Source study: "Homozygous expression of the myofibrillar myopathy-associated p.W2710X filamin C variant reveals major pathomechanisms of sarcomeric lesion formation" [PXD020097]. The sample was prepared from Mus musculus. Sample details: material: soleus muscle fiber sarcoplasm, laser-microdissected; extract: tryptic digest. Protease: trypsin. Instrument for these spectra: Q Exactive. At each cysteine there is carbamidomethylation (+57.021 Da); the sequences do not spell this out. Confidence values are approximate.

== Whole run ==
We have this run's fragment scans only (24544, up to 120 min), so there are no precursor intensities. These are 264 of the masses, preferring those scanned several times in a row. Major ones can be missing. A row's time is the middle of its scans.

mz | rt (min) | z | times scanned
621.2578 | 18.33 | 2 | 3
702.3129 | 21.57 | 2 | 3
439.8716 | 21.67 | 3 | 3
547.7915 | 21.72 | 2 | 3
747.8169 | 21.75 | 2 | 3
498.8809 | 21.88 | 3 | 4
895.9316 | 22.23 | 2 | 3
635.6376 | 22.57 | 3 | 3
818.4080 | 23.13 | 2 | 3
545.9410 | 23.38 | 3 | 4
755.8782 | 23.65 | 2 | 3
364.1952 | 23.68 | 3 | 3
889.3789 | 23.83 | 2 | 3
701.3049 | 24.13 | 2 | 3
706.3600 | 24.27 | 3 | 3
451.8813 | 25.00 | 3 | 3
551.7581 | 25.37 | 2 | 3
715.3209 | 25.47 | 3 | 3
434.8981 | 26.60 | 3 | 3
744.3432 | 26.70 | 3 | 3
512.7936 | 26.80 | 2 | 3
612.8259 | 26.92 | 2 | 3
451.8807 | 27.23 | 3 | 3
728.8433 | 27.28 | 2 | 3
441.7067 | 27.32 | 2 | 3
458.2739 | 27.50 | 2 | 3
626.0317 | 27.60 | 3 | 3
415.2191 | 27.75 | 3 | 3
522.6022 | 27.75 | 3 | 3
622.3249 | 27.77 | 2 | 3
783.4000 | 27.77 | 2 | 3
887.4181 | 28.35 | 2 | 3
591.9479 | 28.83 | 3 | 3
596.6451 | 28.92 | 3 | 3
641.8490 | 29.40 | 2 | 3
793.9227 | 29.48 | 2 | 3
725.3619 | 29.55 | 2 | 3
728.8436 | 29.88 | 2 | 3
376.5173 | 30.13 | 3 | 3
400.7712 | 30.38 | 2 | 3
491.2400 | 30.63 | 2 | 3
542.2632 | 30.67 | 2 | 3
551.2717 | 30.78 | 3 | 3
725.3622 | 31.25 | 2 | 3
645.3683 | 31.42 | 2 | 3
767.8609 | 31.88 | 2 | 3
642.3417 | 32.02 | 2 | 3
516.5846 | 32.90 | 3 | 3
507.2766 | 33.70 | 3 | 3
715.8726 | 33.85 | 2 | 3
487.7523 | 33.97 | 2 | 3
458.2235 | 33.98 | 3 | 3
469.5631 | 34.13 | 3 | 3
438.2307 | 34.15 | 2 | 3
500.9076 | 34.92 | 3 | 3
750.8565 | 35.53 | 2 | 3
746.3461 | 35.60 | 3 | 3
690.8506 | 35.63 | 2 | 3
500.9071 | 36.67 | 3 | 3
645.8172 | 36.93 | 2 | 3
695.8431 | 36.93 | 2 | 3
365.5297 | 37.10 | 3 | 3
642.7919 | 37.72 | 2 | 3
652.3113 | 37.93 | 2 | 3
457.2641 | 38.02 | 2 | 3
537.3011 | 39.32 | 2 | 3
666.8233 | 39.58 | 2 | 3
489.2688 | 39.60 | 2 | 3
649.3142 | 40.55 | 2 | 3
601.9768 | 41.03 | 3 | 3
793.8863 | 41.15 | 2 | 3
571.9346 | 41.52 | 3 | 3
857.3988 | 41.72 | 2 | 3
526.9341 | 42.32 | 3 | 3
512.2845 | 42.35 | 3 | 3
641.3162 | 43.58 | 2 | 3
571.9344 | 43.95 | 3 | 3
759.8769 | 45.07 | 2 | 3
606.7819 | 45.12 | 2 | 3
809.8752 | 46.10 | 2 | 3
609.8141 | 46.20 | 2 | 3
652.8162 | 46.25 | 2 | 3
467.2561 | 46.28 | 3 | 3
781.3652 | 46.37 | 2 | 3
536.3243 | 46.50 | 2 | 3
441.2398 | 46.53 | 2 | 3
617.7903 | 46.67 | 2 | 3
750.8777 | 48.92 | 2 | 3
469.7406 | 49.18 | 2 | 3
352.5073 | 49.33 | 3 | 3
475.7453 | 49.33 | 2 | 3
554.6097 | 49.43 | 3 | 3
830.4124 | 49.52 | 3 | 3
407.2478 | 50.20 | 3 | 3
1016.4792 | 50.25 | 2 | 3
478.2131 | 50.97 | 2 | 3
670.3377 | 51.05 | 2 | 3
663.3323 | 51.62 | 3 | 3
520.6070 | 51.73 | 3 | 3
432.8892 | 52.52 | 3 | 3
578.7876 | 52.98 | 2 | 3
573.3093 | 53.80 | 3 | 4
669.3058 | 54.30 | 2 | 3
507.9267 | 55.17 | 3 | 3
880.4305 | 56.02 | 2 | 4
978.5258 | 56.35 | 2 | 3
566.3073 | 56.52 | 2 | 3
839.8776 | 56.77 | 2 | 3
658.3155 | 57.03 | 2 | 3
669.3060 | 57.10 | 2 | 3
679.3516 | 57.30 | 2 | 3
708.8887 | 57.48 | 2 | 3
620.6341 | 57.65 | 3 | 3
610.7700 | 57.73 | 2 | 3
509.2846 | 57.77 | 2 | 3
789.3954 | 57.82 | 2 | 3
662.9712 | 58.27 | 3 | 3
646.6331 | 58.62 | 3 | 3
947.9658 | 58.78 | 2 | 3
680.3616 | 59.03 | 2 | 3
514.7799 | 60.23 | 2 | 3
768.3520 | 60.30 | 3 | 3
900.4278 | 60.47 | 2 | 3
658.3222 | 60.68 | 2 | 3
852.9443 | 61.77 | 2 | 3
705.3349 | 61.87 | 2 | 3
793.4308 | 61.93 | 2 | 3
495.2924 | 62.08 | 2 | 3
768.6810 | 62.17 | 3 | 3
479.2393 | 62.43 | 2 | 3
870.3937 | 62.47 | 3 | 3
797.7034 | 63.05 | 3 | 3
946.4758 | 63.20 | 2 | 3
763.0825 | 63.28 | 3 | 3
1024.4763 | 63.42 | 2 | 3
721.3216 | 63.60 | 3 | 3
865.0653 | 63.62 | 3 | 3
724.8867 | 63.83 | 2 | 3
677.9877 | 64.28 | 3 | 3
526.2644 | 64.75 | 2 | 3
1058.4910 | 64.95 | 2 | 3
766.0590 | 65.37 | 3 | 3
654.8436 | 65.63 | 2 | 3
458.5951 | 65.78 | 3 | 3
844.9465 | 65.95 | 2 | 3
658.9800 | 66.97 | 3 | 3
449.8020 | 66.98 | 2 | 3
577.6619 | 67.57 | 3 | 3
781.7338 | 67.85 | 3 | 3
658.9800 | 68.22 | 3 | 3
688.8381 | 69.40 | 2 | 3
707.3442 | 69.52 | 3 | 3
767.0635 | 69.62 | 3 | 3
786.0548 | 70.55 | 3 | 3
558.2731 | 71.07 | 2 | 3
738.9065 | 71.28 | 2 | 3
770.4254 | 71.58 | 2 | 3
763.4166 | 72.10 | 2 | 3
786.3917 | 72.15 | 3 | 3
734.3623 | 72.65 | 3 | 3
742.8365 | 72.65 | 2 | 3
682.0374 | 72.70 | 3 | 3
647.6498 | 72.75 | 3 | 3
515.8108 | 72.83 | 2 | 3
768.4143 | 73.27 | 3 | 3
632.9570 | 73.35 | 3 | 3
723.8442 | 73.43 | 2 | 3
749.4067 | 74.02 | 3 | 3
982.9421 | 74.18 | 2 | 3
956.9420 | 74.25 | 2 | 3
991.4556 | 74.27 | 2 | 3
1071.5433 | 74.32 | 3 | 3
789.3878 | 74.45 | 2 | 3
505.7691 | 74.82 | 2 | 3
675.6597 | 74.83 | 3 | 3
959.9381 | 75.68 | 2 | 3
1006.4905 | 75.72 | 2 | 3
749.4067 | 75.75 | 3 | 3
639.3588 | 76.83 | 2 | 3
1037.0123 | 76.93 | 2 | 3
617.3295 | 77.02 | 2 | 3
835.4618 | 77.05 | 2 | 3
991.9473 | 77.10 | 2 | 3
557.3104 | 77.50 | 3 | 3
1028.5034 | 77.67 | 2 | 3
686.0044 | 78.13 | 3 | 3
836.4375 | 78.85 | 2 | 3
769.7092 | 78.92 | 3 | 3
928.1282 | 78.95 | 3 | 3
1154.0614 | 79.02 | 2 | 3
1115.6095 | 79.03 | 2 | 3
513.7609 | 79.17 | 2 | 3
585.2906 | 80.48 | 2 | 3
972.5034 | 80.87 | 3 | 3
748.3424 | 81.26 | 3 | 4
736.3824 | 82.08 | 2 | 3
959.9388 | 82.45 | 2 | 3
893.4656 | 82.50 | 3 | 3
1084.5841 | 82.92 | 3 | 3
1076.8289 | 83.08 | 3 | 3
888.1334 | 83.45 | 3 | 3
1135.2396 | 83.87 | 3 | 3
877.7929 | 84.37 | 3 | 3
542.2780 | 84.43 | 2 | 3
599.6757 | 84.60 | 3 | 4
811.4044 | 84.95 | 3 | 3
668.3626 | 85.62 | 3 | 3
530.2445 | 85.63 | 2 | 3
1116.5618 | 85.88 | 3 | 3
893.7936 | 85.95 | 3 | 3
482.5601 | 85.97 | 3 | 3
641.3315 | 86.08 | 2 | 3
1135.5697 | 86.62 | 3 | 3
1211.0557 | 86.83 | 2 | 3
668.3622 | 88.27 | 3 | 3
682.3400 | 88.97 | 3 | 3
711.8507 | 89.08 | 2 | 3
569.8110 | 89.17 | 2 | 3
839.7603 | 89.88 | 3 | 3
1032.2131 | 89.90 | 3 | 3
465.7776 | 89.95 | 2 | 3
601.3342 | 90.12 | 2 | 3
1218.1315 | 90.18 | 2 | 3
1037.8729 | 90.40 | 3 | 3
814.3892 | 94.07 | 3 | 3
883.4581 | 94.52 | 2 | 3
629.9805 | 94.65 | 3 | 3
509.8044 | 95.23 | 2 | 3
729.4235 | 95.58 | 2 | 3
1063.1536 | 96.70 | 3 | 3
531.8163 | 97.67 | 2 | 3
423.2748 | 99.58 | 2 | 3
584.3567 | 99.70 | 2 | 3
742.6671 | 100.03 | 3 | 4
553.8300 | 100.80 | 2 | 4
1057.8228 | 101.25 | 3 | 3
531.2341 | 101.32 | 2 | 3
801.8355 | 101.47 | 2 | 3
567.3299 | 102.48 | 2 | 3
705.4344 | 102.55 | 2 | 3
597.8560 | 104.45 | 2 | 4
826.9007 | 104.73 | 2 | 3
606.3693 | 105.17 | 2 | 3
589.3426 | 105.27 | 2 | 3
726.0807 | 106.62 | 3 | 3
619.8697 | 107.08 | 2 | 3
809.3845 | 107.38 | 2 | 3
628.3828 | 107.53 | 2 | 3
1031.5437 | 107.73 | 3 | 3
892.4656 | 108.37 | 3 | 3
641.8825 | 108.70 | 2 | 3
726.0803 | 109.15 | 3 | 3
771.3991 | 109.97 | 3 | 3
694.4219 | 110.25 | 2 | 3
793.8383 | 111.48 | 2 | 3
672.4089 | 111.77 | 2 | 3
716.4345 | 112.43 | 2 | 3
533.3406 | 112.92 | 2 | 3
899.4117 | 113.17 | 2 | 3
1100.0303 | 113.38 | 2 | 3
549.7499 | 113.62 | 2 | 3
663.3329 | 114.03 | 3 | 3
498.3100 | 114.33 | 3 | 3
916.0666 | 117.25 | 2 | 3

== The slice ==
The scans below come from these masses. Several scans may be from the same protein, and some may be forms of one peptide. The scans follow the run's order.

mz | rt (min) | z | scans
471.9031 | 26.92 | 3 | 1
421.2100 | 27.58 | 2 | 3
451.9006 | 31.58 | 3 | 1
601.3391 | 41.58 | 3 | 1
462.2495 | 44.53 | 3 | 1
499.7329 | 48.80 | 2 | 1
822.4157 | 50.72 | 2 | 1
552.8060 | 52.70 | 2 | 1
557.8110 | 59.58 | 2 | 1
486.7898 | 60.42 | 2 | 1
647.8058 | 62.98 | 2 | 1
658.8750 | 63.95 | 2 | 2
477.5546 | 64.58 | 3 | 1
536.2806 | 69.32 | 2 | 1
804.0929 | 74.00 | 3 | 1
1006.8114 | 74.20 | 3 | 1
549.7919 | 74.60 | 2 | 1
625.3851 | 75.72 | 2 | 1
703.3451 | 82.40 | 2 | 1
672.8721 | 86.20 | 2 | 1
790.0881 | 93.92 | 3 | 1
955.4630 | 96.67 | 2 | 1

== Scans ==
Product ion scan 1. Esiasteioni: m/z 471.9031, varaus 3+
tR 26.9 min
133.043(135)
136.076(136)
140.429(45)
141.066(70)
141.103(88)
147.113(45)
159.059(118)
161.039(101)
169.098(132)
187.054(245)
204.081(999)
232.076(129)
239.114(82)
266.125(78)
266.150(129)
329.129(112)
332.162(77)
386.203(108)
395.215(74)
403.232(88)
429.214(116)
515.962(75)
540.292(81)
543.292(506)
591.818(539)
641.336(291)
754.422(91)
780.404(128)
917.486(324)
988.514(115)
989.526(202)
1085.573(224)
Peptide call: CAPPAYLTHQQK
P(correct): 99%
From: NADH dehydrogenase [ubiquinone] 1 beta subcomplex subunit 9 (Ndufb9, Q9CQJ8)
Matched peaks:
147.113: y1
403.232: y3
540.292: y4
641.336: y5
754.422: y6
917.486: y7
988.514: y8
1085.573: y9
543.292: y9++
591.818: y10++
232.076: b2
329.129: b3
386.203: y3-NH3
133.043: a1
204.081: a2
141.103: AP-CO internal
169.098: AP internal
239.114: TH internal
266.125: HQ internal
266.150: APP internal
332.162: PAY internal
429.214: PPAY internal
136.076: Imm-Y

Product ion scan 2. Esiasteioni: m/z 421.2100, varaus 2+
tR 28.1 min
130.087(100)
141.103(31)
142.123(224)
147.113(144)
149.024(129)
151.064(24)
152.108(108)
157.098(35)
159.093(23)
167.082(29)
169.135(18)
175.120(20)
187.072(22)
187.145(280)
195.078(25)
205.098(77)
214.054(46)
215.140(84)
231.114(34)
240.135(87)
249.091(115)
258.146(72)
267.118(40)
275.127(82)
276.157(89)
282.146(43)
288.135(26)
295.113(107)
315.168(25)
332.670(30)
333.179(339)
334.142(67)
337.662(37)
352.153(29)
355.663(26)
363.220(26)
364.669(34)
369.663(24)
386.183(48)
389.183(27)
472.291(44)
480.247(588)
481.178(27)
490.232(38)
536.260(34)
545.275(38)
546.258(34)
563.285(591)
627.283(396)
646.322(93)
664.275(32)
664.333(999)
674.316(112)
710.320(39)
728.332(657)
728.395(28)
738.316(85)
Peptide call: LTM(ox)FGEK
P(correct): 99%
From: Myosin regulatory light chain 2, ventricular/cardiac muscle isoform (Myl2, P51667) (or a close relative)
Matched peaks:
147.113: y1
276.157: y2
333.179: y3
480.247: y4
627.283: y5
728.332: y6
364.669: y6++
215.140: b2
130.087: y1-NH3
258.146: y2-H2O
315.168: y3-H2O
563.285: y5-CH4SO
664.333: y6-CH4SO
710.320: y6-H2O
332.670: y6-CH4SO++
355.663: y6-H2O++
187.145: a2
187.072: GE internal
205.098: FG internal
249.091: TM(ox) internal
267.118: M(ox)F-CO internal
295.113: M(ox)F internal
334.142: FGE internal
481.178: M(ox)FGE internal

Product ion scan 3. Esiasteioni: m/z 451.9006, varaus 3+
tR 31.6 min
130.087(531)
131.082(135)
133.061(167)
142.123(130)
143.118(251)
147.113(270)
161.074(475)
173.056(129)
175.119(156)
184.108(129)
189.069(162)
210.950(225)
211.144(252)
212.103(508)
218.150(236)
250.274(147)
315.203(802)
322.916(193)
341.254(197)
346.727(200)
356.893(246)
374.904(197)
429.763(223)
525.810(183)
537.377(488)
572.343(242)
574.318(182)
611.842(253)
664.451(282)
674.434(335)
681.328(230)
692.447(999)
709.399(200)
Peptide call: unassigned

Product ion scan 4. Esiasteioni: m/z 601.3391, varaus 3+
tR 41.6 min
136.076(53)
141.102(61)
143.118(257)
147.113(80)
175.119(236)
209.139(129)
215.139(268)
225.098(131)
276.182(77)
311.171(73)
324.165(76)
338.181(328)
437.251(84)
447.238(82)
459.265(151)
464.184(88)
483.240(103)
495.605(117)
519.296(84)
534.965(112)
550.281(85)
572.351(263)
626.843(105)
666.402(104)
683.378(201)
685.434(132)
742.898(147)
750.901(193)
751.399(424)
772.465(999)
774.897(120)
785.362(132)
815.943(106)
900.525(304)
Peptide call: LSHVISQHQSLLGNIR
P(correct): 99%
From: ATP synthase F(1) complex subunit alpha, mitochondrial (Atp5f1a, Q03265)
Matched peaks:
175.119: y1
459.265: y4
572.351: y5
685.434: y6
772.465: y7
900.525: y8
519.296: y9++
626.843: y11++
683.378: y12++
338.181: b3
437.251: b4
550.281: b10-H2O++
225.098: SH internal
324.165: SHV internal

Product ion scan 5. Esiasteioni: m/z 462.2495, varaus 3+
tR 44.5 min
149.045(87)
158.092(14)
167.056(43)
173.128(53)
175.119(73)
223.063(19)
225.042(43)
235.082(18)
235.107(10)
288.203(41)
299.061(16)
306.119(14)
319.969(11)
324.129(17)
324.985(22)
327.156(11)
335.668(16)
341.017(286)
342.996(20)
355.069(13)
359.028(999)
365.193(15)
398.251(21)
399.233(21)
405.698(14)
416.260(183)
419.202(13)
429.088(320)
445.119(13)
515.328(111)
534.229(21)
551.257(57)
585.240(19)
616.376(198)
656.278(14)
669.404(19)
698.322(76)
Peptide call: INHADFATVQLR
P(correct): 99%
From: Laminin subunit alpha-2 (Lama2, Q60675)
Matched peaks:
175.119: y1
288.203: y2
416.260: y3
515.328: y4
616.376: y5
365.193: b3
551.257: b5
698.322: b6
158.092: y1-NH3
398.251: y3-H2O
399.233: y3-NH3
669.404: y6-H2O
419.202: b4-NH3
534.229: b5-NH3
324.129: HAD internal

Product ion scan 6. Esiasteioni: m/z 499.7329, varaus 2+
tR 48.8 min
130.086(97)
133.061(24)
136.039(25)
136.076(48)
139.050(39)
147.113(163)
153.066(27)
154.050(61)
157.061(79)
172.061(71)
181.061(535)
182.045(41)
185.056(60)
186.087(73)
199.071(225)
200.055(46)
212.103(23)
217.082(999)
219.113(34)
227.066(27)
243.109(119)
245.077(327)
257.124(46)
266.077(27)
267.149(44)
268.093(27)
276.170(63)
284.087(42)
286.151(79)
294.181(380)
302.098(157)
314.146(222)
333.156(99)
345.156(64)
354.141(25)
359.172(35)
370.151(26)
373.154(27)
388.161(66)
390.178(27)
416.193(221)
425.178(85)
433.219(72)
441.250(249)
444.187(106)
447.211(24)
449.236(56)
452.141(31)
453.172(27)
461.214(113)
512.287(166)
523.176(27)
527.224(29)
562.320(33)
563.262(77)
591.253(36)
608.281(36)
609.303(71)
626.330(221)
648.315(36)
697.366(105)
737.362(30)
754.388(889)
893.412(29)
Peptide call: DEGANAFFK
P(correct): 99%
From: ADP/ATP translocase 1 (Slc25a4, P48962)
Matched peaks:
147.113: y1
294.181: y2
441.250: y3
512.287: y4
626.330: y5
697.366: y6
754.388: y7
245.077: b2
302.098: b3
130.086: y1-NH3
276.170: y2-H2O
609.303: y5-NH3
737.362: y7-NH3
227.066: b2-H2O
284.087: b3-H2O
217.082: a2
186.087: AN internal
219.113: AF internal
243.109: GAN internal
257.124: ANA internal
314.146: GANA internal
333.156: NAF internal

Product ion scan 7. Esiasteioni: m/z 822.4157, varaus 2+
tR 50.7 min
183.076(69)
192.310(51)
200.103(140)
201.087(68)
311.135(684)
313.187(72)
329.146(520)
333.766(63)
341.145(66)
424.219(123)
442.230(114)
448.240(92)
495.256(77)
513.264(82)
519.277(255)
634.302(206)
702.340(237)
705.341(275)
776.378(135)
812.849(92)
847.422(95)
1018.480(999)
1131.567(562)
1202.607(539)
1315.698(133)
Peptide call: EAQLALGNAAADATEAK
P(correct): 99%
From: Laminin subunit gamma-1 (Lamc1, P02468)
Matched peaks:
448.240: y4
519.277: y5
634.302: y6
705.341: y7
776.378: y8
847.422: y9
1018.480: y11
1131.567: y12
1202.607: y13
1315.698: y14
201.087: b2
329.146: b3
442.230: b4
513.264: b5
183.076: b2-H2O
311.135: b3-H2O
495.256: b5-H2O
200.103: AQ internal
313.187: AQL internal

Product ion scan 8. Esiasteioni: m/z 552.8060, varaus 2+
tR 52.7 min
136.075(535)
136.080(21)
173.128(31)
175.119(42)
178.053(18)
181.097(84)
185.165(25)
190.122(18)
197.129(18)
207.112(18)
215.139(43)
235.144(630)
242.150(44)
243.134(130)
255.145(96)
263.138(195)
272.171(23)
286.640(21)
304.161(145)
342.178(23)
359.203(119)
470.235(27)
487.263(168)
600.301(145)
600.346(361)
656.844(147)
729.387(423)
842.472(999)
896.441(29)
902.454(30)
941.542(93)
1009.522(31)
Peptide call: YVLELQSPR
P(correct): 99%
From: Isoform 2 of PDZ and LIM domain protein 7 (Pdlim7, Q3TJD7-2)
Matched peaks:
175.119: y1
272.171: y2
359.203: y3
487.263: y4
600.346: y5
729.387: y6
842.472: y7
941.542: y8
263.138: b2
255.145: y2-NH3
342.178: y3-NH3
470.235: y4-NH3
235.144: a2
215.139: LE-CO internal
242.150: LQ internal
243.134: LE internal
136.075: Imm-Y

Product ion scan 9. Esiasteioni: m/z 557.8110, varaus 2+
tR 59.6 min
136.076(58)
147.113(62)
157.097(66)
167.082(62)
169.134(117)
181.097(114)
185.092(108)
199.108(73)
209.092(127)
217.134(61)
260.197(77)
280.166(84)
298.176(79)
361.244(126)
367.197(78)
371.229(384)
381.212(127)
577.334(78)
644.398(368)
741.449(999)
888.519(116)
Peptide call: EPFPSPVTIK
P(correct): 99%
From: Voltage-dependent calcium channel subunit alpha-2/delta-1 (Cacna2d1, O08532)
Matched peaks:
147.113: y1
260.197: y2
361.244: y3
644.398: y6
741.449: y7
371.229: y7++
888.519: y8
209.092: b2-H2O
199.108: a2
157.097: PS-CO internal
167.082: PS-H2O internal
185.092: PS internal
280.166: PVT-H2O internal
298.176: PVT internal
381.212: PSPV internal

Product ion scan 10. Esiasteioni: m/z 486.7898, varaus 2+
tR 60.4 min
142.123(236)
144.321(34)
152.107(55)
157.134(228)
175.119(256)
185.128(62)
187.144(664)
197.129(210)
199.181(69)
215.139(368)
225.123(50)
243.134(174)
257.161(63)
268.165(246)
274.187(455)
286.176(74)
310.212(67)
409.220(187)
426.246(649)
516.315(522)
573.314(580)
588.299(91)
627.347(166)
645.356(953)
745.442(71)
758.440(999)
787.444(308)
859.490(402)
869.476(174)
Peptide call: LTIELEVR
P(correct): 99%
From: Laminin subunit alpha-2 (Lama2, Q60675)
Matched peaks:
175.119: y1
274.187: y2
516.315: y4
645.356: y5
758.440: y6
859.490: y7
215.139: b2
257.161: y2-NH3
627.347: y5-H2O
197.129: b2-H2O
310.212: b3-H2O
187.144: a2
225.123: IE-H2O internal
243.134: IE internal

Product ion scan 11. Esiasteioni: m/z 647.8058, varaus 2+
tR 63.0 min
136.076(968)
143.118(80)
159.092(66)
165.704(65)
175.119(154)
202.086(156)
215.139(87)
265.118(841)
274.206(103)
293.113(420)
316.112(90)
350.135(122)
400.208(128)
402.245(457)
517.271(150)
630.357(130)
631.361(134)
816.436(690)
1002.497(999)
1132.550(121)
Peptide call: YEGEWLDNLR
P(correct): 99%
From: Junctophilin-2 (Jph2, Q9ET78)
Matched peaks:
175.119: y1
402.245: y3
517.271: y4
630.357: y5
816.436: y6
1002.497: y8
293.113: b2
350.135: b3
400.208: y6-NH3++
265.118: a2
316.112: EGE internal
136.076: Imm-Y
159.092: Imm-W

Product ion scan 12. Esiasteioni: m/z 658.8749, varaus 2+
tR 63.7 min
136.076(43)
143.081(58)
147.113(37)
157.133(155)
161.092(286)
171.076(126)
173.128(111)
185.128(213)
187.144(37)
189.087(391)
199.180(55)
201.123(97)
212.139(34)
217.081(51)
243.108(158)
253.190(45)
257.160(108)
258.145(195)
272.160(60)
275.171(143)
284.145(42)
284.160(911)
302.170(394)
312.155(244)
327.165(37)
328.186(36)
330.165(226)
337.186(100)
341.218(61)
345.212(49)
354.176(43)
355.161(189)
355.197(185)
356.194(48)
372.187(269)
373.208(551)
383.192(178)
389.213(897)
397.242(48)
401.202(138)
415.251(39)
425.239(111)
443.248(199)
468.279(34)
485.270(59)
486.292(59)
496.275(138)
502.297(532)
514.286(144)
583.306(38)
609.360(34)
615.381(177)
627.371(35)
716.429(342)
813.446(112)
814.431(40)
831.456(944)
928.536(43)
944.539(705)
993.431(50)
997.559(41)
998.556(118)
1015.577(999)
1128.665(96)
Peptide call: TSIAIDTIINQK
P(correct): 99%
From: ATP synthase F(1) complex subunit alpha, mitochondrial (Atp5f1a, Q03265)
Matched peaks:
147.113: y1
275.171: y2
389.213: y3
502.297: y4
615.381: y5
716.429: y6
831.456: y7
944.539: y8
1015.577: y9
1128.665: y10
189.087: b2
302.170: b3
373.208: b4
486.292: b5
928.536: b9
257.160: y2-H2O
258.145: y2-NH3
372.187: y3-NH3
485.270: y4-NH3
813.446: y7-H2O
814.431: y7-NH3
997.559: y9-H2O
998.556: y9-NH3
171.076: b2-H2O
284.160: b3-H2O
355.197: b4-H2O
468.279: b5-H2O
583.306: b6-H2O
161.092: a2
345.212: a4
157.133: IA-CO internal
173.128: SI-CO internal
185.128: IA internal
201.123: SI internal
217.081: DT internal
243.108: NQ internal
272.160: SIA internal
312.155: IDT-H2O internal
330.165: IDT internal
341.218: IIN internal
356.194: INQ internal
401.202: AIDT internal
443.248: IDTI internal

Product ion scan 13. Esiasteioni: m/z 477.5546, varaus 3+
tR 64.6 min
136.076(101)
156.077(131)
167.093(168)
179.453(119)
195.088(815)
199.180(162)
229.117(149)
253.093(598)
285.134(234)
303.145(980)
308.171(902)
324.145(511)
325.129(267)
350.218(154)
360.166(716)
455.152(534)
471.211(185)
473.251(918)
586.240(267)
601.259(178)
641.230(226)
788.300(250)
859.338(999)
Peptide call: FWHDSDAVLGHF
P(correct): 99%
From: NADH dehydrogenase [ubiquinone] 1 beta subcomplex subunit 2, mitochondrial (Ndufb2, Q9CPU2)
Matched peaks:
303.145: y2
360.166: y3
473.251: y4
471.211: b3
586.240: b4
788.300: b6
859.338: b7
285.134: y2-H2O
167.093: GH-CO internal
195.088: GH internal
253.093: HD internal
308.171: LGH internal
324.145: WH internal
455.152: HDSD internal

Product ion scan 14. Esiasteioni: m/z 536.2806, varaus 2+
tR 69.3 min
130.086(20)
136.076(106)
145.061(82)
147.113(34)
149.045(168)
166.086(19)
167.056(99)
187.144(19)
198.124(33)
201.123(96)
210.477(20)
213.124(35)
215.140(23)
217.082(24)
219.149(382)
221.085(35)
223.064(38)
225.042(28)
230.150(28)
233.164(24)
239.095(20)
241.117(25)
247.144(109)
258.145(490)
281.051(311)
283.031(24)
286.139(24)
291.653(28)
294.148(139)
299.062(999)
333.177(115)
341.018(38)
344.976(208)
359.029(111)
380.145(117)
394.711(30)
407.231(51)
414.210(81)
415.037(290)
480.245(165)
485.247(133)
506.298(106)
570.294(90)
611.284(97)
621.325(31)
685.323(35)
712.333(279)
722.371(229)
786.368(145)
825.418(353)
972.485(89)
Compared with scan 2, this peptide measures about 230.14 Da heavier. The peaks in common include that scan's y1, y3 and y4.
Peptide call: VFLTMFGEK
P(correct): 99%
From: Myosin regulatory light chain 2, ventricular/cardiac muscle isoform (Myl2, P51667) (or a close relative)
Matched peaks:
147.113: y1
333.177: y3
480.245: y4
611.284: y5
712.333: y6
825.418: y7
972.485: y8
247.144: b2
130.086: y1-NH3
258.145: y2-H2O
219.149: a2

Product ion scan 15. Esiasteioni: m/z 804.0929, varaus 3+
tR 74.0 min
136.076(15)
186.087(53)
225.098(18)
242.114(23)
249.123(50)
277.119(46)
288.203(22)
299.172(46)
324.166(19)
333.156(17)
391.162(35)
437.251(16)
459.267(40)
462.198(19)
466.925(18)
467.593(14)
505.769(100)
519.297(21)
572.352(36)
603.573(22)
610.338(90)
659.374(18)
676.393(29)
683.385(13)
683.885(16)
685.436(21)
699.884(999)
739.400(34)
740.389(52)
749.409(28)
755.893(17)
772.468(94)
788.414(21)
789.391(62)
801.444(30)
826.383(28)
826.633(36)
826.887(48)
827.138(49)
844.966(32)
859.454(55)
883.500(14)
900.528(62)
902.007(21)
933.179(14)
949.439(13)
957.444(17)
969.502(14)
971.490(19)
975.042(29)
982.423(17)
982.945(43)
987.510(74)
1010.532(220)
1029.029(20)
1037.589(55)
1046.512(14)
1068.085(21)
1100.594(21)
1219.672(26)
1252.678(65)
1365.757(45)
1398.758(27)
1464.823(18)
Compared with scan 4, the neutral mass is about 608.26 Da heavier. Shared peaks include scan 4's y4, y5, y6, y7, y8, y9++ and y12++.
Peptide call: FENAFLSHVISQHQSLLGNIR
P(correct): 99%
From: ATP synthase F(1) complex subunit alpha, mitochondrial (Atp5f1a, Q03265)
Matched peaks:
288.203: y2
459.267: y4
572.352: y5
685.436: y6
772.468: y7
900.528: y8
1037.589: y9
519.297: y9++
1252.678: y11
1365.757: y12
683.385: y12++
1464.823: y13
801.444: y14++
844.966: y15++
975.042: y17++
277.119: b2
391.162: b3
462.198: b4
883.500: y8-NH3
249.123: a2
324.166: SHV internal
333.156: NAF internal
437.251: LSHV internal
683.885: y12++ M+1

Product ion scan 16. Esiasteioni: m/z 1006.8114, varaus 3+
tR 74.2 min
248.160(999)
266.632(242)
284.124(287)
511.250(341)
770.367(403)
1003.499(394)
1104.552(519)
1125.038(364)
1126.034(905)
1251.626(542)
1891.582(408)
Peptide call: GDELQNIPGEQVTEEQFTDEQGNIVTK
P(correct): 60%
Other possibilities: something else (40%)
From: Ankyrin-1 (Ank1, Q02357), if the peptide is right
Matched peaks:
248.160: y2
1003.499: y9
1104.552: y10
1251.626: y11
1125.038: y20++
770.367: b7
284.124: PGE internal
511.250: PGEQV internal

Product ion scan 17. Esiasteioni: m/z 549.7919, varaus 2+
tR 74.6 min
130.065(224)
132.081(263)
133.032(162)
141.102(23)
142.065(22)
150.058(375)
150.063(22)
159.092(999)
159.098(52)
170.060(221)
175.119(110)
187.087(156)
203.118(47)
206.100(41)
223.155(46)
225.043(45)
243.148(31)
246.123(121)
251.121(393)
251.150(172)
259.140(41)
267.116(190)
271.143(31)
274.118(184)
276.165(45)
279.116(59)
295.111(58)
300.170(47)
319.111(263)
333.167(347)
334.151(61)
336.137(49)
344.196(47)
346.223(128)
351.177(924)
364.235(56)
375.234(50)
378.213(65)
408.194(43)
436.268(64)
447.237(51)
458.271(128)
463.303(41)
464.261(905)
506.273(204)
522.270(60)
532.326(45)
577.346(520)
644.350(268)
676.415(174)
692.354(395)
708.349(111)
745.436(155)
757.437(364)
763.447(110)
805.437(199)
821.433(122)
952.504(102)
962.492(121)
Peptide call: NVHIIVSWM
P(correct): 99%
From: ADP/ATP translocase 1 (Slc25a4, P48962)
Matched peaks:
150.058: y1
336.137: y2
351.177: b3
464.261: b4
577.346: b5
676.415: b6
763.447: b7
333.167: b3-H2O
334.151: b3-NH3
447.237: b4-NH3
745.436: b7-H2O
436.268: a4
223.155: HI-CO internal
246.123: SW-CO internal
251.150: HI internal
274.118: SW internal
364.235: HII internal
463.303: VHII internal
159.092: Imm-W

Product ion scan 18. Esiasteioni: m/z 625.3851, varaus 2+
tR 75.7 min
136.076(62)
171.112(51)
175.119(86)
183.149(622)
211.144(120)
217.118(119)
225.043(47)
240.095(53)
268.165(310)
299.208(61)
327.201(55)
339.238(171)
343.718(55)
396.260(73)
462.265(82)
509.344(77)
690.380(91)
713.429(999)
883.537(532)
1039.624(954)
Peptide call: PIGVGIPTINLR
P(correct): 90%
From: Voltage-dependent calcium channel subunit alpha-2/delta-1 (Cacna2d1, O08532)
Matched peaks:
175.119: y1
713.429: y6
883.537: y8
1039.624: y10
211.144: b2
268.165: b3
183.149: a2
171.112: IG internal
327.201: IGVG internal

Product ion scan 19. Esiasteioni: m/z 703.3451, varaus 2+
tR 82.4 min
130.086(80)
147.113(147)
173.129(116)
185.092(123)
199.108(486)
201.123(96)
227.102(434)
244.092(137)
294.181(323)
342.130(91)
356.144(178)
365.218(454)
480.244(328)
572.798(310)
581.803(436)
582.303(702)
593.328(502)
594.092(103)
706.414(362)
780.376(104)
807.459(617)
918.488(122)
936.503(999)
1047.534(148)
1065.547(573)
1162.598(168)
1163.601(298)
Peptide call: GADPEETILN(deam)AFK
P(correct): 99%
From: Myosin regulatory light chain 2, ventricular/cardiac muscle isoform (Myl2, P51667)
Matched peaks:
147.113: y1
294.181: y2
365.218: y3
480.244: y4
593.328: y5
706.414: y6
807.459: y7
936.503: y8
1065.547: y9
1162.598: y10
581.803: y10++
244.092: b3
130.086: y1-NH3
918.488: y8-H2O
1047.534: y9-H2O
572.798: y10-H2O++
199.108: PE-CO internal
227.102: PE internal
342.130: DPE internal
356.144: PEE internal

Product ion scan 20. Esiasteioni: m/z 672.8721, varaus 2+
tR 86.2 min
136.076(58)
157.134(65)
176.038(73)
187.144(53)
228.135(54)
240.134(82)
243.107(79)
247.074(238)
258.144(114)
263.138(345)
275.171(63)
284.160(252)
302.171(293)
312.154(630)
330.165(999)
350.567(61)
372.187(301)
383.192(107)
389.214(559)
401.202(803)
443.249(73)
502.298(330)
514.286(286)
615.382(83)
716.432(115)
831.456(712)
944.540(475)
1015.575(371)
Compared with scan 12, the neutral mass is about 27.99 Da heavier. Shared peaks include scan 12's y2, y3, y4, y5, y6, y7, y8 and y9. Moved by the same mass: scan 12's b3 to 330.165, b4 to 401.202, b5 to 514.286.
Peptide call: (fo)-TSIAIDTIINQK
P(correct): 85%
Other possibilities: something else (15%)
From: ATP synthase F(1) complex subunit alpha, mitochondrial (Atp5f1a, Q03265)
Matched peaks:
275.171: y2
389.214: y3
502.298: y4
615.382: y5
716.432: y6
831.456: y7
944.540: y8
1015.575: y9
330.165: b3
401.202: b4
514.286: b5
258.144: y2-NH3
372.187: y3-NH3
312.154: b3-H2O
383.192: b4-H2O
302.171: a3
228.135: IN internal
243.107: NQ internal
443.249: IDTI internal

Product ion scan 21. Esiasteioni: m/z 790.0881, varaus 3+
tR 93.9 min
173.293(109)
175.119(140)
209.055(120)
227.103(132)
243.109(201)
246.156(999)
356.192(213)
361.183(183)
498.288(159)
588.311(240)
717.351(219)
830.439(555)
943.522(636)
Peptide call: NQILNLTTDNANILLQIDN(deam)AR
P(correct): 90%
From: Keratin, type I cytoskeletal 10 (KRT10, P13645, Homo sapiens) (or a close relative), a common contaminant
Matched peaks:
175.119: y1
246.156: y2
361.183: y3
717.351: y6
830.439: y7
943.522: y8
243.109: b2
356.192: b3

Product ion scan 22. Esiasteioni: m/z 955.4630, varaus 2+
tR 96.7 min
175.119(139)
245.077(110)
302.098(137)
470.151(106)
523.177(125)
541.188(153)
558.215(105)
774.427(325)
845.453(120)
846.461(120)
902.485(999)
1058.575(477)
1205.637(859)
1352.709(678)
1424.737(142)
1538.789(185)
Relative to scan 6, this peptide measures about 911.46 Da heavier. Shared peaks include scan 6's b2 and b3. Moved by the same mass: that scan's y1 to 1058.575 (y9 here), y2 to 1205.637 (y10 here), y3 to 1352.709 (y11 here).
Peptide call: DEGANAFFK(fo)GAWSNVLR
P(correct): 90%
From: ADP/ATP translocase 1 (Slc25a4, P48962)
Matched peaks:
175.119: y1
774.427: y6
902.485: y8
1058.575: y9
1205.637: y10
1352.709: y11
245.077: b2
302.098: b3
558.215: b6
470.151: b5-NH3
541.188: b6-NH3

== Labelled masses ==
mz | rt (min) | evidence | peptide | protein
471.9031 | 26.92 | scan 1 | CAPPAYLTHQQK | Ndufb9
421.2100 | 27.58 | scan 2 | LTM(ox)FGEK | Myl2 (or a close relative)
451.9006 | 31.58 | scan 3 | not assigned | -
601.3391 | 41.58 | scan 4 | LSHVISQHQSLLGNIR | Atp5f1a
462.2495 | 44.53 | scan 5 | INHADFATVQLR | Lama2
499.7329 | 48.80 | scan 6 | DEGANAFFK | Slc25a4
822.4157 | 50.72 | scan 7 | EAQLALGNAAADATEAK | Lamc1
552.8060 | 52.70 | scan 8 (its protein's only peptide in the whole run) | YVLELQSPR | Pdlim7 (rests on one peptide)
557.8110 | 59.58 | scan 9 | EPFPSPVTIK | Cacna2d1
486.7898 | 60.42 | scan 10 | LTIELEVR | Lama2
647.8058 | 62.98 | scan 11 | YEGEWLDNLR | Jph2
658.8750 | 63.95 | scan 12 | TSIAIDTIINQK | Atp5f1a
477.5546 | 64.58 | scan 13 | FWHDSDAVLGHF | Ndufb2
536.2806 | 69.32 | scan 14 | VFLTMFGEK | Myl2 (or a close relative)
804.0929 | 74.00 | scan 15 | FENAFLSHVISQHQSLLGNIR | Atp5f1a
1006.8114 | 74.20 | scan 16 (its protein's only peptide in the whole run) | GDELQNIPGEQVTEEQFTDEQGNIVTK (uncertain) | Ank1, if the peptide is right (rests on one peptide)
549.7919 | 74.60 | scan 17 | NVHIIVSWM | Slc25a4
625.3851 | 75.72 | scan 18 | PIGVGIPTINLR | Cacna2d1
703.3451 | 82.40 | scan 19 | GADPEETILN(deam)AFK | Myl2
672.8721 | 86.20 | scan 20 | (fo)-TSIAIDTIINQK | Atp5f1a
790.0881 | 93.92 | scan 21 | NQILNLTTDNANILLQIDN(deam)AR | KRT10 of Homo sapiens (or a close relative), a contaminant
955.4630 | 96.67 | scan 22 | DEGANAFFK(fo)GAWSNVLR | Slc25a4

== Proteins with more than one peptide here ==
- Scans 2, 14 and 19: 3 peptides of Myosin regulatory light chain 2, ventricular/cardiac muscle isoform (Myl2, P51667). These scans cover residues 81-89 and 92-104 of its 166 residues. 2 of the peptides could also come from a close relative.
- Scans 4, 12, 15 and 20: 3 peptides of ATP synthase F(1) complex subunit alpha, mitochondrial (Atp5f1a, Q03265). These scans cover residues 219-230 and 507-527 of its 553 residues.
- Scans 5 and 10: 2 peptides of Laminin subunit alpha-2 (Lama2, Q60675). These scans cover residues 2783-2790 and 2804-2815 of its 3118 residues.
- Scans 6, 17 and 22: 3 peptides of ADP/ATP translocase 1 (Slc25a4, P48962). These scans cover residues 207-215 and 264-280 of its 298 residues.
- Scans 9 and 18: 2 peptides of Voltage-dependent calcium channel subunit alpha-2/delta-1 (Cacna2d1, O08532). These scans cover residues 25-34 and 531-542 of its 1103 residues.